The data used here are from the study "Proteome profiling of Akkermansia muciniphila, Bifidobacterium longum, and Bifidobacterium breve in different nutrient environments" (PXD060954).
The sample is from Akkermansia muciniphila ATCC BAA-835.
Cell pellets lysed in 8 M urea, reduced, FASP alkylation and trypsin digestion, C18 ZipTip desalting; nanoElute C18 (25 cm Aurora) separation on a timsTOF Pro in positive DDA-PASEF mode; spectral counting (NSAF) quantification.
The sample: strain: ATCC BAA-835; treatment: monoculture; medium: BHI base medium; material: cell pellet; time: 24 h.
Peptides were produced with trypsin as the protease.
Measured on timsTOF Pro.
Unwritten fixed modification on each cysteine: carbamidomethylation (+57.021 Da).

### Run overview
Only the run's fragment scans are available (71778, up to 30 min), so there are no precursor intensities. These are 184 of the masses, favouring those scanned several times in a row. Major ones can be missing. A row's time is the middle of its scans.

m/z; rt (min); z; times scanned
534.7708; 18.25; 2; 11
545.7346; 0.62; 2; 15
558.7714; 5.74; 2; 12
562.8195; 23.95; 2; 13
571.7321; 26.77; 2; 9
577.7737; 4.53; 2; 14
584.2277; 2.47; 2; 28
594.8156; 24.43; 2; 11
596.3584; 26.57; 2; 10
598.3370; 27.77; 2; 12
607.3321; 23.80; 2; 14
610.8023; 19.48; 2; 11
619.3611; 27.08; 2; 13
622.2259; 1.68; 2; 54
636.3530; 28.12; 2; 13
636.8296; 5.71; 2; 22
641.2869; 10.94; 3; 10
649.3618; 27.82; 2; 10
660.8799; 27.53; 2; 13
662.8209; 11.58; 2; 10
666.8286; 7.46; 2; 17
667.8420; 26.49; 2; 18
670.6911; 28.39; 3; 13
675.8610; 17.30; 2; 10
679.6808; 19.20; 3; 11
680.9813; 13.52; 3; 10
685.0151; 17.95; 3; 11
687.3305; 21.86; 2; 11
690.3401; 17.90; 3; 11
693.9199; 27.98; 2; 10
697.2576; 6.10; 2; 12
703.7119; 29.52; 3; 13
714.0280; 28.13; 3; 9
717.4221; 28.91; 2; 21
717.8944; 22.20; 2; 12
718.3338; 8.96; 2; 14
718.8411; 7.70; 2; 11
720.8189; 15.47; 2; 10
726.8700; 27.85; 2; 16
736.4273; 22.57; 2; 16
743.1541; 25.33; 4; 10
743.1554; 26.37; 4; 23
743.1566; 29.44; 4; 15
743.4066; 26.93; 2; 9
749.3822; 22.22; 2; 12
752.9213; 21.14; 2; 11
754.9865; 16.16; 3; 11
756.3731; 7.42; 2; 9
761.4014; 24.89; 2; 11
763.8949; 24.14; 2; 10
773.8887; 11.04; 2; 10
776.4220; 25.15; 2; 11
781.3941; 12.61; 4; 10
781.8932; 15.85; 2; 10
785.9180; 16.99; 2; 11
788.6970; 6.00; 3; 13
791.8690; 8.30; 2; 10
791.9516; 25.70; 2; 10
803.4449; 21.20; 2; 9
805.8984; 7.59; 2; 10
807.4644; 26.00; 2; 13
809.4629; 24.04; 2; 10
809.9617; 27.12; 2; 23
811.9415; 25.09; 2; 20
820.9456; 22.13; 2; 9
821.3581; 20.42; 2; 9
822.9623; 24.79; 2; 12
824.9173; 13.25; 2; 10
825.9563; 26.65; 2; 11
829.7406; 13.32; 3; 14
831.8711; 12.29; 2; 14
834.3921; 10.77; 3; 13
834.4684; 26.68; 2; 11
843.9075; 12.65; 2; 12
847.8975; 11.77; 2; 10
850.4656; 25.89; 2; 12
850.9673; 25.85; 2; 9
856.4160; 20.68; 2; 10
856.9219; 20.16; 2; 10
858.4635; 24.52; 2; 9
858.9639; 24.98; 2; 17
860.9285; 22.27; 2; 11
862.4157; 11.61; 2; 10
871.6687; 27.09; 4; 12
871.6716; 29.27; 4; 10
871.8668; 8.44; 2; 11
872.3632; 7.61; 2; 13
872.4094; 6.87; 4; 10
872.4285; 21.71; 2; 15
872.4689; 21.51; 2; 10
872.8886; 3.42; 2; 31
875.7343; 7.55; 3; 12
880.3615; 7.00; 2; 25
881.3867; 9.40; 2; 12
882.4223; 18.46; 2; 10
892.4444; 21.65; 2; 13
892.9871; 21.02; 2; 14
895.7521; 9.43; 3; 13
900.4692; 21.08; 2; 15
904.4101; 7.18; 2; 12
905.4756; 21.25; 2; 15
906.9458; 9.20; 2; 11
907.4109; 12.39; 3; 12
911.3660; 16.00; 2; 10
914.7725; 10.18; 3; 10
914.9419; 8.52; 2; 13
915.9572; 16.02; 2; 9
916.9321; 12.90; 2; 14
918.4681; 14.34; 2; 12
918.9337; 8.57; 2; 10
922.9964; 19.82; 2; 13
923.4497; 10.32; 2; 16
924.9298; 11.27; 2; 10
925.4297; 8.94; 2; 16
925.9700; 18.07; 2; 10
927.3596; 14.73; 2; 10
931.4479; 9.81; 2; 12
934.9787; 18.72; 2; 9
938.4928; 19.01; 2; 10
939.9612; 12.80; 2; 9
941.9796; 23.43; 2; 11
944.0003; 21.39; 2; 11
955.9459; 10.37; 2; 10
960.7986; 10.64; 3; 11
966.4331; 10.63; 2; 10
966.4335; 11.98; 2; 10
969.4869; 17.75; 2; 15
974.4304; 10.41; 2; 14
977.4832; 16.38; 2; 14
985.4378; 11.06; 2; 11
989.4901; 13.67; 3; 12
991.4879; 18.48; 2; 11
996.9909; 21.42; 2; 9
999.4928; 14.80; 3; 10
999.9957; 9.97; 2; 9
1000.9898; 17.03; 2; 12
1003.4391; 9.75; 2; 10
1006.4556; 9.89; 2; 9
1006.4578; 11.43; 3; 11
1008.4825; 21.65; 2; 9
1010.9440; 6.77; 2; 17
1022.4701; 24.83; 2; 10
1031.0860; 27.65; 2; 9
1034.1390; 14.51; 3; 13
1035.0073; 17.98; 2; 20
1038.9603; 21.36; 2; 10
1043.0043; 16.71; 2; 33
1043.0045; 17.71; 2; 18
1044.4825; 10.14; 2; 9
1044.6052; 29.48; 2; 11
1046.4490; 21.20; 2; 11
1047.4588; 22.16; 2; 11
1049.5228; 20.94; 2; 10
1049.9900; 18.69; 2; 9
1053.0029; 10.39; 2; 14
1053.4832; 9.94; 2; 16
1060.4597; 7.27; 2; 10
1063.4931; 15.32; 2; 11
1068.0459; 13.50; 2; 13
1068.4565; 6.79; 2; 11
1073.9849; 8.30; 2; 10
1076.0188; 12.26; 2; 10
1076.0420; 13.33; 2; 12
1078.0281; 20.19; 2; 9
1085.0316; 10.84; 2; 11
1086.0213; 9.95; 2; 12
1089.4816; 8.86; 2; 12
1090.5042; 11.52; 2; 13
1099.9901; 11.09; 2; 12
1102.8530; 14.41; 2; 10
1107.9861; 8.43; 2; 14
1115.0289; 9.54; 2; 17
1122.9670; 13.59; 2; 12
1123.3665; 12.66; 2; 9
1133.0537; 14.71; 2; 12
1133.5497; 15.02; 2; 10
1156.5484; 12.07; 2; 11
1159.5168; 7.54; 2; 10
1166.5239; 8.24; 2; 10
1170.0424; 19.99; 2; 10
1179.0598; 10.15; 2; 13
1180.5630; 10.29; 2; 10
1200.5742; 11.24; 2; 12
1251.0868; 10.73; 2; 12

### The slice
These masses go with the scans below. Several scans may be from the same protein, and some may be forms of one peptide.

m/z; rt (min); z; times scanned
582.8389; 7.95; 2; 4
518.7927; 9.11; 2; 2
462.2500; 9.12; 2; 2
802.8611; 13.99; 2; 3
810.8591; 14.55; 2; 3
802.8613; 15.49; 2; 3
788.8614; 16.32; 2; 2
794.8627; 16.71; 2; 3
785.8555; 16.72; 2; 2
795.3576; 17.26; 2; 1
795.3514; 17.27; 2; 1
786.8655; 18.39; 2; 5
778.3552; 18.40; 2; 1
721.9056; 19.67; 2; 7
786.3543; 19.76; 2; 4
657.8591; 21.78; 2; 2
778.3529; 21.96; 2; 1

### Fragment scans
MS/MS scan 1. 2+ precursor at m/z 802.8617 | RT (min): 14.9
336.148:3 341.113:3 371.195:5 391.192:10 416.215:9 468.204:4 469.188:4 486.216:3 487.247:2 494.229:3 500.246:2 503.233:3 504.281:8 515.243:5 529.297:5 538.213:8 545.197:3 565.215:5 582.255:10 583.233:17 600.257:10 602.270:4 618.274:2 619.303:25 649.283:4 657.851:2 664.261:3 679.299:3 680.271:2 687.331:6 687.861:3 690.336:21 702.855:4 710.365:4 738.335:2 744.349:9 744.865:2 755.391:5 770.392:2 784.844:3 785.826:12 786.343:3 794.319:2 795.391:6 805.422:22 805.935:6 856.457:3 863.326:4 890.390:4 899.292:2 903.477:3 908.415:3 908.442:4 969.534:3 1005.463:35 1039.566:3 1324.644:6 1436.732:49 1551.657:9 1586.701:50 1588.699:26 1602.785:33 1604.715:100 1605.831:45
Ions assigned: 391.19 = y3, 504.28 = y4, 619.30 = y5, 690.34 = y6, 908.42 = y7, 1005.46 = y8, 503.23 = y8++, 371.20 = b3, 486.22 = b4, 600.26 = b5, 487.25 = y4-NH3, 602.27 = y5-NH3, 890.39 = y7-H2O, 494.23 = y8-H2O++, 468.20 = b4-H2O, 469.19 = b4-NH3, 582.26 = b5-H2O, 583.23 = b5-NH3, 679.30 = b6-H2O, 1604.72 = parent, 545.20 = internal DNPW[+31.9898]
Possible peptides:
1. QLEDNPW[+31.9898]ADIESR (confidence 90%)

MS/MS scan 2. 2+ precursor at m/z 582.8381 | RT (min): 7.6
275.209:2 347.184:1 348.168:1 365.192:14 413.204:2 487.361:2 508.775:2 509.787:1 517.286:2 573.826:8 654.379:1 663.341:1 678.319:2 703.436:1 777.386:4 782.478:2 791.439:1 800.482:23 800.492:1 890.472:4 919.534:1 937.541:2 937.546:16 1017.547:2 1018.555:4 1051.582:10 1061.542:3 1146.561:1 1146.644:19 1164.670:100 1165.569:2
Ions assigned: 275.21 = y2, 487.36 = y4, 703.44 = y6, 800.49 = y7, 937.55 = y8, 1051.58 = y9, 365.19 = b3, 678.32 = b6, 777.39 = b7, 890.47 = b8, 1018.56 = b9, 509.79 = b9++, 782.48 = y7-H2O, 919.53 = y8-H2O, 517.29 = y9-H2O++, 347.18 = b3-H2O, 348.17 = b3-NH3, 573.83 = parent-H2O++, 1164.67 = parent, 413.20 = internal PSEV, 654.38 = internal PSEVLK
Possible peptides:
1. INHPSEVLKK (confidence 99%)

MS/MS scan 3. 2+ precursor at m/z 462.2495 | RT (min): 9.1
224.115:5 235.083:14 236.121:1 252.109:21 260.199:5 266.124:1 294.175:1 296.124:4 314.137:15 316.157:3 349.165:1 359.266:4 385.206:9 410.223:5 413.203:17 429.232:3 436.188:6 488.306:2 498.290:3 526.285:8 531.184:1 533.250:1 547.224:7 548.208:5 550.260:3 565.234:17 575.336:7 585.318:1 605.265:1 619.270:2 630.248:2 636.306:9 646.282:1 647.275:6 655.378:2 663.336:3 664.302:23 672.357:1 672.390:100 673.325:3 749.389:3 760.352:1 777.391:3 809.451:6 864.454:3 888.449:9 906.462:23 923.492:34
Ions assigned: 260.20 = y2, 359.27 = y3, 488.31 = y4, 575.34 = y5, 672.39 = y6, 809.45 = y7, 252.11 = b2, 349.17 = b3, 436.19 = b4, 565.23 = b5, 664.30 = b6, 777.39 = b7, 235.08 = b2-NH3, 547.22 = b5-H2O, 548.21 = b5-NH3, 646.28 = b6-H2O, 647.28 = b6-NH3, 760.35 = b7-NH3, 224.12 = a2, 636.31 = a6, 749.39 = a7, 923.49 = parent, 413.20 = internal PSEV, 429.23 = internal SEVL, 526.29 = internal PSEVL
Possible peptides:
1. NHPSEVLK (confidence 99%)

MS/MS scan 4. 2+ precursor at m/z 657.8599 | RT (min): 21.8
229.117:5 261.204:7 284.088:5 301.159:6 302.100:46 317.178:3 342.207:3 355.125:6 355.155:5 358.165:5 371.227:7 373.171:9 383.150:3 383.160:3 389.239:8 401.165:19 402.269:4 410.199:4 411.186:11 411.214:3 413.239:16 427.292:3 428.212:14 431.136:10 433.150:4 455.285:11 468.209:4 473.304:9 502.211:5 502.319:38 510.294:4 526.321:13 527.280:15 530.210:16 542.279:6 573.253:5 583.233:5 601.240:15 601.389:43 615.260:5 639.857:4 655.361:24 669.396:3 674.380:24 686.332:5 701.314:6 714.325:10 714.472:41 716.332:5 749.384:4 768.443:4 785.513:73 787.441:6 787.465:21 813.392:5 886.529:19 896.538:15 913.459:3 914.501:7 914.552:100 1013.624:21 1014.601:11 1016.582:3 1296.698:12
Ions assigned: 389.24 = y3, 502.32 = y4, 601.39 = y5, 714.47 = y6, 785.51 = y7, 914.55 = y8, 1013.62 = y9, 302.10 = b3, 401.17 = b4, 530.21 = b5, 601.24 = b6, 714.33 = b7, 813.39 = b8, 371.23 = y3-H2O, 896.54 = y8-H2O, 284.09 = b3-H2O, 383.16 = b4-H2O, 583.23 = b6-H2O, 373.17 = a4, 502.21 = a5, 573.25 = a6, 686.33 = a7, 229.12 = internal EV, 413.24 = internal VEAI, 455.29 = internal IVLE
Possible peptides:
1. GDEVEAIVLEIK (confidence 99%)
Further peaks fit a co-eluting peptide: DALQVLNSALAAK, 2+, precursor 657.37. Ions: 402.27 = y4, 428.21 = b4, 473.30 = y5, 527.28 = b5, 674.38 = y7, 787.47 = y8, 886.53 = y9

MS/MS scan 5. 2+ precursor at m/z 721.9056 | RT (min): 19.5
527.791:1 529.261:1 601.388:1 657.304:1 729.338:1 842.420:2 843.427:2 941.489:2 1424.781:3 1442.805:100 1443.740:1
Against scan 4, this peptide measures about 128.09 Da heavier. Recurring here: scan 4's y5. Shifted by that mass: that scan's b4 to 529.26 (b5 here), b6 to 729.34 (b7 here), b7 to 842.42 (b8 here), b8 to 941.49 (b9 here).
Ions assigned: 601.39 = y5, 529.26 = b5, 729.34 = b7, 842.42 = b8, 941.49 = b9, 527.79 = b10++, 1442.81 = parent, 843.43 = b8 isotope
Possible peptides:
1. KGDEVEAIVLEIK (confidence 90%)

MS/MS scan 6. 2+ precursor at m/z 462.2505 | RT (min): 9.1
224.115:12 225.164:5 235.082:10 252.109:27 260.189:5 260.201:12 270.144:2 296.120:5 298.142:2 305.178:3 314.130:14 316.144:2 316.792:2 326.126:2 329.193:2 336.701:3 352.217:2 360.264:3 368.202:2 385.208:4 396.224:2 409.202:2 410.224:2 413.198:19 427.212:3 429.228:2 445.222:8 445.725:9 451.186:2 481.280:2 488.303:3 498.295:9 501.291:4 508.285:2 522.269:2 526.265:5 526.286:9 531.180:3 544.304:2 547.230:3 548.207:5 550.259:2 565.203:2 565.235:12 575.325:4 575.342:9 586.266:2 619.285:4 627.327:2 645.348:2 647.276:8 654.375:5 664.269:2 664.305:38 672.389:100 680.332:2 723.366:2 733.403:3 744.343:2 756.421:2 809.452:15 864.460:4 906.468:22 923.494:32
The same precursor as scan 3 and at about the same time. Shared peaks include that scan's b2, b5, b6, y2, y4, y5, y6 and y7.
Ions assigned: 260.20 = y2, 488.30 = y4, 575.34 = y5, 672.39 = y6, 336.70 = y6++, 809.45 = y7, 252.11 = b2, 565.24 = b5, 664.31 = b6, 654.38 = y6-H2O, 396.22 = y7-H2O++, 235.08 = b2-NH3, 547.23 = b5-H2O, 548.21 = b5-NH3, 647.28 = b6-NH3, 224.12 = a2, 923.49 = parent, 526.29 = internal PSEVL
Possible peptides:
1. NHPSEVLK (confidence 99%)

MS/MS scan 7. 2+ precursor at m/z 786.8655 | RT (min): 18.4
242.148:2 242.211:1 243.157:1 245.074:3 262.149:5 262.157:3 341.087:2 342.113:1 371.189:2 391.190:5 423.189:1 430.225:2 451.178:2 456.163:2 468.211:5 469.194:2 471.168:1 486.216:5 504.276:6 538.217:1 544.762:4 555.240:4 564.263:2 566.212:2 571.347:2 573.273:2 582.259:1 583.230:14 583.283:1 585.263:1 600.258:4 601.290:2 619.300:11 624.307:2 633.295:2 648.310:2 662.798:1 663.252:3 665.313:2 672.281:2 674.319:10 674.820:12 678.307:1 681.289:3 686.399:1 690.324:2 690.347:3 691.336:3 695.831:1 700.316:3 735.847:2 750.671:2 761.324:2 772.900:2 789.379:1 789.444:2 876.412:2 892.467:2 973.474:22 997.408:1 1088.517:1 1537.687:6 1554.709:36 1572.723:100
Relative to scan 1, this peptide measures about 31.99 Da lighter. The peaks in common include that scan's b3, b4, b5, y3, y4, y5 and y6. Shifted by that mass: that scan's y7 to 876.41, y8 to 973.47.
Ions assigned: 262.15 = y2, 391.19 = y3, 504.28 = y4, 619.30 = y5, 690.35 = y6, 876.41 = y7, 973.47 = y8, 242.15 = b2, 371.19 = b3, 486.22 = b4, 600.26 = b5, 601.29 = y5-H2O, 468.21 = b4-H2O, 469.19 = b4-NH3, 583.23 = b5-NH3, 1572.72 = parent, 583.28 = internal PWADI
Possible peptides:
1. QLEDNPWADIESR (confidence 99%)

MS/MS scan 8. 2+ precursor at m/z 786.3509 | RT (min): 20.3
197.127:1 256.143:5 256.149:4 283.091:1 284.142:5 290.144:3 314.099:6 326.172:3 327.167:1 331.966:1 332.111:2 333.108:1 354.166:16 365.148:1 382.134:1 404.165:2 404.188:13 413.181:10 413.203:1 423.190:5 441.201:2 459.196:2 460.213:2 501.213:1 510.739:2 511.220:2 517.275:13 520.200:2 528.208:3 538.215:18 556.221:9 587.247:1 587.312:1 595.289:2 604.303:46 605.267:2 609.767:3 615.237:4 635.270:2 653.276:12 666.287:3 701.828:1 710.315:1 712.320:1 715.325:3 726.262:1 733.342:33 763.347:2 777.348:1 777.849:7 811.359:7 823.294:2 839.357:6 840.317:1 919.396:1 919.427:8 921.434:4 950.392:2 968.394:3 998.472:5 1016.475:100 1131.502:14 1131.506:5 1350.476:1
Ions assigned: 290.14 = y2, 404.19 = y3, 517.28 = y4, 604.30 = y5, 733.34 = y6, 919.43 = y7, 460.21 = y7++, 1016.48 = y8, 1131.51 = y9, 609.77 = y10++, 354.17 = b3, 441.20 = b4, 556.22 = b5, 653.28 = b6, 839.36 = b7, 968.39 = b8, 715.33 = y6-H2O, 998.47 = y8-H2O, 423.19 = b4-H2O, 538.22 = b5-H2O, 635.27 = b6-H2O, 950.39 = b8-H2O, 197.13 = a2, 326.17 = a3, 413.20 = a4, 811.36 = a7, 777.35 = parent-H2O++, 777.85 = parent-NH3++, 413.18 = internal PWE, 528.21 = internal DPWE
Possible peptides:
1. [-17.0265]-QLESDPWESINDR (confidence 99%)

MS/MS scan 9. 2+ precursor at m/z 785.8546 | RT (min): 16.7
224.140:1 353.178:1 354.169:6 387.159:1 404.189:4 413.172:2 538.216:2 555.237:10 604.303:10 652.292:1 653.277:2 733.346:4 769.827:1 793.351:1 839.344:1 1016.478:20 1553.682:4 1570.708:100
Ions assigned: 404.19 = y3, 604.30 = y5, 733.35 = y6, 1016.48 = y8, 555.24 = b5, 652.29 = b6, 387.16 = y3-NH3, 224.14 = b2-H2O, 353.18 = b3-H2O, 354.17 = b3-NH3, 538.22 = b5-NH3, 1570.71 = parent
Possible peptides:
1. QLES[-18.0106]DPWESINDR (confidence 45%)
2. QLESD[-18.0106]PWESINDR (confidence 35%)
3. QLE[-18.0106]SDPWESINDR (confidence 10%)

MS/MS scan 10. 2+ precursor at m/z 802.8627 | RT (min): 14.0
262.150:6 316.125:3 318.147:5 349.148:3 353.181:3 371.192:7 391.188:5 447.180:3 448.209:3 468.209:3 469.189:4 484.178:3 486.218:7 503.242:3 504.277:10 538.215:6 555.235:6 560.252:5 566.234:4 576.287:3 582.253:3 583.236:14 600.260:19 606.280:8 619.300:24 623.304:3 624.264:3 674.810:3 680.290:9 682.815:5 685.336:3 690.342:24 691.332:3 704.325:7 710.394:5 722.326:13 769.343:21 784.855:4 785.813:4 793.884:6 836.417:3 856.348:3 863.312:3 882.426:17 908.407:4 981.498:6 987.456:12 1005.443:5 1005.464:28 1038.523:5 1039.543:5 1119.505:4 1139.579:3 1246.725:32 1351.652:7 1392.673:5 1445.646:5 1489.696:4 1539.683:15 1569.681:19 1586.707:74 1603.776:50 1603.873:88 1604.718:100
The same precursor as scan 1. The peaks in common include that scan's b5, y3, y4, y5, y6, y7, y8 and y8++.
Ions assigned: 262.15 = y2, 391.19 = y3, 504.28 = y4, 619.30 = y5, 690.34 = y6, 908.41 = y7, 1005.46 = y8, 503.24 = y8++, 1119.51 = y9, 560.25 = y9++, 371.19 = b3, 486.22 = b4, 600.26 = b5, 987.46 = y8-H2O, 353.18 = b3-H2O, 468.21 = b4-H2O, 469.19 = b4-NH3, 582.25 = b5-H2O, 583.24 = b5-NH3, 680.29 = b6-NH3, 1604.72 = parent
Possible peptides:
1. QLEDNPW[+31.9898]ADIESR (confidence 85%)

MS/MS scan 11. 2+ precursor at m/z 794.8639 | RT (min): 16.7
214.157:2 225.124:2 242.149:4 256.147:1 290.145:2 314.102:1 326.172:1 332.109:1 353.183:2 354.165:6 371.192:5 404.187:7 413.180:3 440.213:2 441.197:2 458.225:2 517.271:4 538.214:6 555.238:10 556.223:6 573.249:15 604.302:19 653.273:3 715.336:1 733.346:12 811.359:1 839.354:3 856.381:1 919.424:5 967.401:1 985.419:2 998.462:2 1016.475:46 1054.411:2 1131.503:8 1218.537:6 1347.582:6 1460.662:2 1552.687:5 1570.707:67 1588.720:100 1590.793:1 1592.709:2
Compared with scan 8, this peptide measures about 17.03 Da heavier. Recurring here: scan 8's y2, y3, y4, y5, y6, y7, y8 and y9. Shifted by that mass: scan 8's b3 to 371.19, b4 to 458.23, b5 to 573.25, b7 to 856.38, b8 to 985.42.
Ions assigned: 290.15 = y2, 404.19 = y3, 517.27 = y4, 604.30 = y5, 733.35 = y6, 919.42 = y7, 1016.48 = y8, 1131.50 = y9, 1218.54 = y10, 1347.58 = y11, 1460.66 = y12, 242.15 = b2, 371.19 = b3, 458.23 = b4, 573.25 = b5, 856.38 = b7, 985.42 = b8, 715.34 = y6-H2O, 998.46 = y8-H2O, 225.12 = b2-NH3, 353.18 = b3-H2O, 354.17 = b3-NH3, 440.21 = b4-H2O, 441.20 = b4-NH3, 555.24 = b5-H2O, 556.22 = b5-NH3, 653.27 = b6-NH3, 839.35 = b7-NH3, 214.16 = a2, 1588.72 = parent, 332.11 = internal ESD, 413.18 = internal PWE
Possible peptides:
1. QLESDPWESINDR (confidence 99%)

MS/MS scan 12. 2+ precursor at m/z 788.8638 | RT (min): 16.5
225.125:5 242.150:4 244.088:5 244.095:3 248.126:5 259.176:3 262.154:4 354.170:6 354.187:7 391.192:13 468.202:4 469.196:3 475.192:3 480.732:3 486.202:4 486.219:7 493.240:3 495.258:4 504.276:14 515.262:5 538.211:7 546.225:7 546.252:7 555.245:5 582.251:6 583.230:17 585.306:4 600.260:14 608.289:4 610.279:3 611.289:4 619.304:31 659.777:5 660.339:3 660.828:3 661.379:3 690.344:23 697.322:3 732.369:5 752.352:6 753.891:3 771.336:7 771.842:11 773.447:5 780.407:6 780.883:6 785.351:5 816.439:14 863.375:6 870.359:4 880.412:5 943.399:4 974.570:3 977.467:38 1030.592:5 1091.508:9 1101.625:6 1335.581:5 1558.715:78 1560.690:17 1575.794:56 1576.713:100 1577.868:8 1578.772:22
Compared with scan 7, the neutral mass is about 4.00 Da heavier. Shared peaks include that scan's b2, b4, b5, y2, y3, y4, y5 and y6. Moved by the same mass: that scan's y7 to 880.41, y8 to 977.47.
Ions assigned: 262.15 = y2, 391.19 = y3, 504.28 = y4, 619.30 = y5, 690.34 = y6, 880.41 = y7, 977.47 = y8, 1091.51 = y9, 546.25 = y9++, 1335.58 = y11, 242.15 = b2, 486.22 = b4, 600.26 = b5, 697.32 = b6, 659.78 = y11-NH3++, 225.13 = b2-NH3, 354.17 = b3-NH3, 468.20 = b4-H2O, 469.20 = b4-NH3, 582.25 = b5-H2O, 583.23 = b5-NH3, 870.36 = b7-NH3, 1576.71 = parent
Possible peptides:
1. QLEDNPW[+3.9949]ADIESR (confidence 90%)

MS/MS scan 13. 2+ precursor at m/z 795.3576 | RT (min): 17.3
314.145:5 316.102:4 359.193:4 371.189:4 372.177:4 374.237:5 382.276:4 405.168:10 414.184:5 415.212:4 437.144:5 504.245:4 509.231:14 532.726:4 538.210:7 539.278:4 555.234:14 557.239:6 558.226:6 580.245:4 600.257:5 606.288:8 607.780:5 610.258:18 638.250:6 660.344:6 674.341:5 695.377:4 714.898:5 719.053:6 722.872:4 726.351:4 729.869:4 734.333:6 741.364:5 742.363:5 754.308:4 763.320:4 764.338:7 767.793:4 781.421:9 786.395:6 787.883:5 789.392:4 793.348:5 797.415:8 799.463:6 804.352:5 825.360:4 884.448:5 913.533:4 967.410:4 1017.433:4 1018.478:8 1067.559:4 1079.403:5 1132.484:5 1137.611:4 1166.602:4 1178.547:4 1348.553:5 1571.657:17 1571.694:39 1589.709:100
Compared with scan 11, this peptide measures about 0.99 Da heavier. The peaks in common include scan 11's b3. Shifted by that mass: that scan's y3 to 405.17, y6 to 734.33, y9 to 1132.48, y11 to 1348.55.
Ions assigned: 405.17 = y3, 734.33 = y6, 509.23 = y8++, 1132.48 = y9, 610.26 = y10++, 1348.55 = y11, 371.19 = b3, 558.23 = y9-NH3++, 555.23 = b5-H2O, 967.41 = b8-H2O
Possible peptides:
1. QLESDPWESIN[+0.9840]DR (confidence 95%)

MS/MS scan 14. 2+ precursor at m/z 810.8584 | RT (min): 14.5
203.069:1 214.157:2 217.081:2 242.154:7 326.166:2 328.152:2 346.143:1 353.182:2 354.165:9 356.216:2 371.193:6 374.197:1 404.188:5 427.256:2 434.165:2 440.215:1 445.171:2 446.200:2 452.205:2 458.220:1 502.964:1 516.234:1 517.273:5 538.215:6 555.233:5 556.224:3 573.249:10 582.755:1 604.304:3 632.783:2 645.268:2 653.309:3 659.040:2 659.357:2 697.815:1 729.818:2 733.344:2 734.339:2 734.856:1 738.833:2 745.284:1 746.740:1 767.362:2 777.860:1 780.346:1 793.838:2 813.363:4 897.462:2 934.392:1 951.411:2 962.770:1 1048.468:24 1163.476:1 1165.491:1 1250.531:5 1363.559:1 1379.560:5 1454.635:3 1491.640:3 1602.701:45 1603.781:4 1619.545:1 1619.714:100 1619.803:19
Against scan 11, the neutral mass is about 31.99 Da heavier. Shared peaks include that scan's b2, b3, b4, b5, y3, y4, y5 and y6. Shifted by that mass: that scan's y7 to 951.41, y8 to 1048.47, y9 to 1163.48, y10 to 1250.53, y11 to 1379.56.
Ions assigned: 404.19 = y3, 517.27 = y4, 604.30 = y5, 733.34 = y6, 951.41 = y7, 1048.47 = y8, 1163.48 = y9, 1250.53 = y10, 1379.56 = y11, 242.15 = b2, 371.19 = b3, 458.22 = b4, 573.25 = b5, 934.39 = y7-NH3, 516.23 = y8-NH3++, 353.18 = b3-H2O, 354.17 = b3-NH3, 440.22 = b4-H2O, 555.23 = b5-H2O, 556.22 = b5-NH3, 214.16 = a2, 445.17 = internal PW[+31.9898]E
Possible peptides:
1. QLESDPW[+31.9898]ESINDR (confidence 90%)

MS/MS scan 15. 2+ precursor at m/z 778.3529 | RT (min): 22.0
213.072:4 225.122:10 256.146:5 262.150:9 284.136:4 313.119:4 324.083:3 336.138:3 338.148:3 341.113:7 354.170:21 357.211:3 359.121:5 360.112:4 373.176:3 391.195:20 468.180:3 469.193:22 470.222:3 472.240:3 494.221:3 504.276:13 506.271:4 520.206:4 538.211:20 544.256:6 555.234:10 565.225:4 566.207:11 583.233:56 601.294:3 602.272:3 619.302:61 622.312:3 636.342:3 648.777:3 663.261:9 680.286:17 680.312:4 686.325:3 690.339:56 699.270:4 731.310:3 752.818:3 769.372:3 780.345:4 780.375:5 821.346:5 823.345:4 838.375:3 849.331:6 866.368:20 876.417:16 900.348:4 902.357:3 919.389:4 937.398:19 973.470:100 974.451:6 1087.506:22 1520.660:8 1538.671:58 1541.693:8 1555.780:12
Compared with scan 7, this peptide measures about 17.03 Da lighter. The peaks in common include that scan's y2, y3, y4, y5, y6, y7 and y8. Shifted by that mass: scan 7's b2 to 225.12, b3 to 354.17, b4 to 469.19, b5 to 583.23.
Ions assigned: 262.15 = y2, 391.20 = y3, 504.28 = y4, 619.30 = y5, 690.34 = y6, 876.42 = y7, 973.47 = y8, 1087.51 = y9, 544.26 = y9++, 225.12 = b2, 354.17 = b3, 469.19 = b4, 583.23 = b5, 680.29 = b6, 866.37 = b7, 937.40 = b8, 373.18 = y3-H2O, 601.29 = y5-H2O, 602.27 = y5-NH3, 565.23 = b5-H2O, 566.21 = b5-NH3, 663.26 = b6-NH3, 849.33 = b7-NH3, 919.39 = b8-H2O, 555.23 = a5, 838.38 = a7, 284.14 = internal PW, 359.12 = internal EDN
Possible peptides:
1. [-17.0265]-QLEDNPWADIESR (confidence 99%)

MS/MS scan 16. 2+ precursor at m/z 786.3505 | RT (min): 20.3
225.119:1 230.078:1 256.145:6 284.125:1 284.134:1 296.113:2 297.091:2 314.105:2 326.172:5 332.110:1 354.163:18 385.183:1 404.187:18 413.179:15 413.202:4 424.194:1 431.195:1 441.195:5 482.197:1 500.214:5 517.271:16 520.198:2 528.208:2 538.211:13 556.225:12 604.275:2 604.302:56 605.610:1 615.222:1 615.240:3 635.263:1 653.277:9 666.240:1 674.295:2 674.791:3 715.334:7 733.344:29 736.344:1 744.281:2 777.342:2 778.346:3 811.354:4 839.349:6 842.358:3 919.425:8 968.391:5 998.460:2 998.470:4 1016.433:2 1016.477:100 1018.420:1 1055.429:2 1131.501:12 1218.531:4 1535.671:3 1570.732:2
Same precursor as scan 8 and at about the same time. The peaks in common include that scan's b8, y3, y4, y5, y6, y7, y8 and y9.
Ions assigned: 404.19 = y3, 517.27 = y4, 604.30 = y5, 733.34 = y6, 919.43 = y7, 1016.48 = y8, 1131.50 = y9, 1218.53 = y10, 674.30 = y11++, 354.16 = b3, 441.20 = b4, 556.23 = b5, 653.28 = b6, 839.35 = b7, 968.39 = b8, 1055.43 = b9, 715.33 = y6-H2O, 998.47 = y8-H2O, 538.21 = b5-H2O, 635.26 = b6-H2O, 326.17 = a3, 413.20 = a4, 811.35 = a7, 777.34 = parent-H2O++, 230.08 = internal ND, 332.11 = internal ESD, 413.18 = internal PWE, 500.21 = internal PWES, 528.21 = internal DPWE, 674.79 = y11++ isotope
Possible peptides:
1. [-17.0265]-QLESDPWESINDR (confidence 99%)

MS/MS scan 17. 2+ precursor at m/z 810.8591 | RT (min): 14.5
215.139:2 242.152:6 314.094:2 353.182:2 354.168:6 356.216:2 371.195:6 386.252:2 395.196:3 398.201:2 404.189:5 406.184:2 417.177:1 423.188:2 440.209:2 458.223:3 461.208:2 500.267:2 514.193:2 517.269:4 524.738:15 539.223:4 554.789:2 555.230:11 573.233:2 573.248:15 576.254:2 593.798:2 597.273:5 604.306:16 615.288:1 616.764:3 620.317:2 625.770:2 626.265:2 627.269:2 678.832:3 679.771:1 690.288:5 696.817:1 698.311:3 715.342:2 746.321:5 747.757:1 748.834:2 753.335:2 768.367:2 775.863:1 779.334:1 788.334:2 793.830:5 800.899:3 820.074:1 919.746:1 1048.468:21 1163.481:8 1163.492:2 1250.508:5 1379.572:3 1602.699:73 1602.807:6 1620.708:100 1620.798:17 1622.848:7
The same precursor as scan 14 and at about the same time. The peaks in common include scan 14's b5, y3, y4, y5, y8, y9, y10 and y11.
Ions assigned: 404.19 = y3, 517.27 = y4, 604.31 = y5, 1048.47 = y8, 524.74 = y8++, 1163.49 = y9, 1250.51 = y10, 625.77 = y10++, 1379.57 = y11, 690.29 = y11++, 242.15 = b2, 371.20 = b3, 458.22 = b4, 573.25 = b5, 715.34 = y6-H2O, 616.76 = y10-H2O++, 353.18 = b3-H2O, 354.17 = b3-NH3, 440.21 = b4-H2O, 555.23 = b5-H2O, 1620.71 = parent
Possible peptides:
1. QLESDPW[+31.9898]ESINDR (confidence 85%)

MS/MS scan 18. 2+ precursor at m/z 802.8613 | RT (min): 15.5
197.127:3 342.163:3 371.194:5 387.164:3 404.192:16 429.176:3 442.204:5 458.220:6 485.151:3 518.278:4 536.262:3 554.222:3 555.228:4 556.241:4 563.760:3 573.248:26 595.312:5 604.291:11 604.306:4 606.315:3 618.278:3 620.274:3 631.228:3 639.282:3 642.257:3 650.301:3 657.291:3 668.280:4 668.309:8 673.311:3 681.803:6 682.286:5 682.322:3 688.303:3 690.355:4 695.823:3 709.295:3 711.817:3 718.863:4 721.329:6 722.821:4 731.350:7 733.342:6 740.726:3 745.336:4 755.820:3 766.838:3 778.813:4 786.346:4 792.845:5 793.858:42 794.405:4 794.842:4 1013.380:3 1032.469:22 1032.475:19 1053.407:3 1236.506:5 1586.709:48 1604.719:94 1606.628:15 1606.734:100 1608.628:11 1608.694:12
Ions assigned: 404.19 = y3, 604.31 = y5, 733.34 = y6, 1032.48 = y8, 682.29 = y11++, 371.19 = b3, 458.22 = b4, 573.25 = b5, 387.16 = y3-NH3, 793.86 = parent-H2O++, 1604.72 = parent, 429.18 = internal PW[+15.9949]E
Possible peptides:
1. QLESDPW[+15.9949]ESINDR (confidence 40%)
2. QLESDP[+15.9949]WESINDR (confidence 10%)

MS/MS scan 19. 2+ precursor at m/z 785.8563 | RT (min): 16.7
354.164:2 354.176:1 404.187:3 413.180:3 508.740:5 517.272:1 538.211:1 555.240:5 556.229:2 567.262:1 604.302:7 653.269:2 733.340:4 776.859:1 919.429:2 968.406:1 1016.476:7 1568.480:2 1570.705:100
Ions assigned: 404.19 = y3, 517.27 = y4, 604.30 = y5, 733.34 = y6, 919.43 = y7, 1016.48 = y8, 508.74 = y8++, 555.24 = b5, 354.16 = b3-NH3, 538.21 = b5-NH3, 776.86 = parent-H2O++, 1570.71 = parent, 413.18 = internal PWE
Possible peptides:
1. QLES[-18.0106]DPWESINDR (confidence 50%)
2. QLESD[-18.0106]PWESINDR (confidence 35%)

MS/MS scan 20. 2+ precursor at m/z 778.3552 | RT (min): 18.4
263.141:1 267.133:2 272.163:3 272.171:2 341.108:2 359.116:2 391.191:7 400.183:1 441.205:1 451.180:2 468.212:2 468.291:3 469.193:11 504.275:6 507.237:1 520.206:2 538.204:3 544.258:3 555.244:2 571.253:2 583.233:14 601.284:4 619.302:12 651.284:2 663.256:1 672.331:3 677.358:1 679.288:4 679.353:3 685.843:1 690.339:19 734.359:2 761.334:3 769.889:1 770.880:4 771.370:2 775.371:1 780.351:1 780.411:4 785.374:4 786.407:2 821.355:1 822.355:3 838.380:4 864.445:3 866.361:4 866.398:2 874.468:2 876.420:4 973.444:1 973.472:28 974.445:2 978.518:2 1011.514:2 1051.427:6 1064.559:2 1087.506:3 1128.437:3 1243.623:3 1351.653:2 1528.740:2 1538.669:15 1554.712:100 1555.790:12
The same precursor as scan 15, but 4 min earlier. The peaks in common include scan 15's y3, y4, y5, y6, y7, y8, y9 and y9++.
Ions assigned: 391.19 = y3, 504.28 = y4, 619.30 = y5, 690.34 = y6, 876.42 = y7, 973.47 = y8, 1087.51 = y9, 544.26 = y9++, 469.19 = b4, 583.23 = b5, 866.36 = b7, 601.28 = y5-H2O, 672.33 = y6-H2O, 451.18 = b4-H2O, 663.26 = b6-NH3, 341.11 = internal EDN-H2O, 359.12 = internal EDN
Possible peptides:
1. [-17.0265]-QLEDNPWADIESR (confidence 99%)

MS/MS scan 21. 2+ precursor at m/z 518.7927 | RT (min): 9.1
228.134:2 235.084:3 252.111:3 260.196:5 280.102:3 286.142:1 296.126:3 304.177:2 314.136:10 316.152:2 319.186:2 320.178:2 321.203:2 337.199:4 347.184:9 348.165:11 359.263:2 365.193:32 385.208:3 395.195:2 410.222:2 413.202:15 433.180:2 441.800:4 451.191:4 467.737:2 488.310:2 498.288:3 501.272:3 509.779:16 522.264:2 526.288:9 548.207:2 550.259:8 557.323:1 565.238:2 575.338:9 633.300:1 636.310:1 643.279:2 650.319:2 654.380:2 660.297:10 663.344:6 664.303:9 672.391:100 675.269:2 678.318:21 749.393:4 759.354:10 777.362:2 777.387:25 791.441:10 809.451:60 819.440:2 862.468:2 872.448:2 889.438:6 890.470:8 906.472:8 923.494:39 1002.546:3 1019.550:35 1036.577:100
Against scan 6, the neutral mass is about 113.08 Da heavier. The peaks in common include scan 6's y2, y4, y5, y6 and y7. Moved by the same mass: that scan's b2 to 365.19 (b3 here), b5 to 678.32 (b6 here), b6 to 777.39 (b7 here).
Ions assigned: 260.20 = y2, 359.26 = y3, 488.31 = y4, 575.34 = y5, 672.39 = y6, 809.45 = y7, 923.49 = y8, 228.13 = b2, 365.19 = b3, 678.32 = b6, 777.39 = b7, 890.47 = b8, 557.32 = y5-H2O, 654.38 = y6-H2O, 791.44 = y7-H2O, 906.47 = y8-NH3, 347.18 = b3-H2O, 348.17 = b3-NH3, 337.20 = a3, 749.39 = a7, 1036.58 = parent, 296.13 = internal PSE-H2O, 314.14 = internal PSE, 316.15 = internal SEV, 413.20 = internal PSEV, 451.19 = internal HPSE, 526.29 = internal PSEVL
Possible peptides:
1. INHPSEVLK (confidence 99%)

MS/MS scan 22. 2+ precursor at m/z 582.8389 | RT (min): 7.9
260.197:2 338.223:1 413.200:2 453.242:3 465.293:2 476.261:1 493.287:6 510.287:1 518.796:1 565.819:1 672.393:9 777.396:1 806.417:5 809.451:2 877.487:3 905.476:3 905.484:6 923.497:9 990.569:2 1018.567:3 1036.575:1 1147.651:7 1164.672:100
Against scan 21, the neutral mass is about 128.09 Da heavier. The peaks in common include that scan's y2, y6, y7 and y8. Moved by the same mass: that scan's b3 to 493.29 (b4 here), b6 to 806.42 (b7 here), b7 to 905.48 (b8 here), b8 to 1018.57 (b9 here).
Ions assigned: 260.20 = y2, 672.39 = y6, 809.45 = y7, 923.50 = y8, 1036.58 = y9, 518.80 = y9++, 493.29 = b4, 806.42 = b7, 905.48 = b8, 453.24 = b8++, 1018.57 = b9, 510.29 = y9-NH3++, 338.22 = b3-H2O, 476.26 = b4-NH3, 465.29 = a4, 877.49 = a8, 990.57 = a9, 1164.67 = parent, 413.20 = internal PSEV
Possible peptides:
1. KINHPSEVLK (confidence 99%)

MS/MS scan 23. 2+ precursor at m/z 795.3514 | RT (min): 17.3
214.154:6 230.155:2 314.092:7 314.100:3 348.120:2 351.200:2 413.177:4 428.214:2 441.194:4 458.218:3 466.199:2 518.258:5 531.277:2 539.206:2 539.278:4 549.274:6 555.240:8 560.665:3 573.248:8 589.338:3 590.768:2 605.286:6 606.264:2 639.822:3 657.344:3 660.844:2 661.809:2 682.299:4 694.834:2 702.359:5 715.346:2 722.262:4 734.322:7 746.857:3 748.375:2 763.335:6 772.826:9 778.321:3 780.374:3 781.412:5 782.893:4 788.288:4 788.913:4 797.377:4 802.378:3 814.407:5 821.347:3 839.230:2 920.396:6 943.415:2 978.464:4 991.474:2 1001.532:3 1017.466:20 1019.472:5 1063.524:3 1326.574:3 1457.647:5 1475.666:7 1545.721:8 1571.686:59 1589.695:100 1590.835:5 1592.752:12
Compared with scan 11, the neutral mass is about 0.98 Da heavier. Shared peaks include that scan's b4 and b5. Moved by the same mass: that scan's y4 to 518.26, y5 to 605.29, y6 to 734.32, y7 to 920.40, y8 to 1017.47.
Ions assigned: 518.26 = y4, 605.29 = y5, 734.32 = y6, 920.40 = y7, 1017.47 = y8, 458.22 = b4, 573.25 = b5, 441.19 = b4-NH3, 555.24 = b5-H2O, 214.15 = a2, 1589.70 = parent
Possible peptides:
1. QLESDPWESIN[+0.9840]DR (confidence 85%)

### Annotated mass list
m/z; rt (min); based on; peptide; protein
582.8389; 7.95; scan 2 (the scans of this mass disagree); INHPSEVLKK; 30S ribosomal protein S1 (B2UME1)
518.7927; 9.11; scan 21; INHPSEVLK; 30S ribosomal protein S1 (B2UME1)
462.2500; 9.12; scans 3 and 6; NHPSEVLK; 30S ribosomal protein S1 (B2UME1)
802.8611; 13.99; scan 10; QLEDNPW[+31.9898]ADIESR; 30S ribosomal protein S1 (B2UME1)
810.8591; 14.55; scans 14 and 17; QLESDPW[+31.9898]ESINDR; 30S ribosomal protein S1 (B2UME1)
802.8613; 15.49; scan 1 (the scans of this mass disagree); QLEDNPW[+31.9898]ADIESR; 30S ribosomal protein S1 (B2UME1)
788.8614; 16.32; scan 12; QLEDNPW[+3.9949]ADIESR; 30S ribosomal protein S1 (B2UME1)
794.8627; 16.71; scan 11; QLESDPWESINDR; 30S ribosomal protein S1 (B2UME1)
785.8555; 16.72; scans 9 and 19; QLES[-18.0106]DPWESINDR (site uncertain); 30S ribosomal protein S1 (B2UME1)
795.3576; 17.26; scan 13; QLESDPWESIN[+0.9840]DR; 30S ribosomal protein S1 (B2UME1)
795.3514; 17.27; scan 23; QLESDPWESIN[+0.9840]DR; 30S ribosomal protein S1 (B2UME1)
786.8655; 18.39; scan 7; QLEDNPWADIESR; 30S ribosomal protein S1 (B2UME1)
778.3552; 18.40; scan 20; [-17.0265]-QLEDNPWADIESR; 30S ribosomal protein S1 (B2UME1)
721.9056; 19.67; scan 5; KGDEVEAIVLEIK; 30S ribosomal protein S1 (B2UME1)
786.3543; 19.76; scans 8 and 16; [-17.0265]-QLESDPWESINDR; 30S ribosomal protein S1 (B2UME1)
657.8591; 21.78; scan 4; GDEVEAIVLEIK; 30S ribosomal protein S1 (B2UME1)
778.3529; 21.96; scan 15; [-17.0265]-QLEDNPWADIESR; 30S ribosomal protein S1 (B2UME1)

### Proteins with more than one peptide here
- Scans 1, 2, 3, 4, 5, 6, 7, 8, 9, 10, 11, 12, 13, 14, 15, 16, 17, 19, 20, 21, 22 and 23: 8 peptides of 30S ribosomal protein S1 (Amuc_0247, B2UME1). These scans cover residues 342-354, 395-417 and 429-441 of its 562 residues. Scan 18 may belong here too.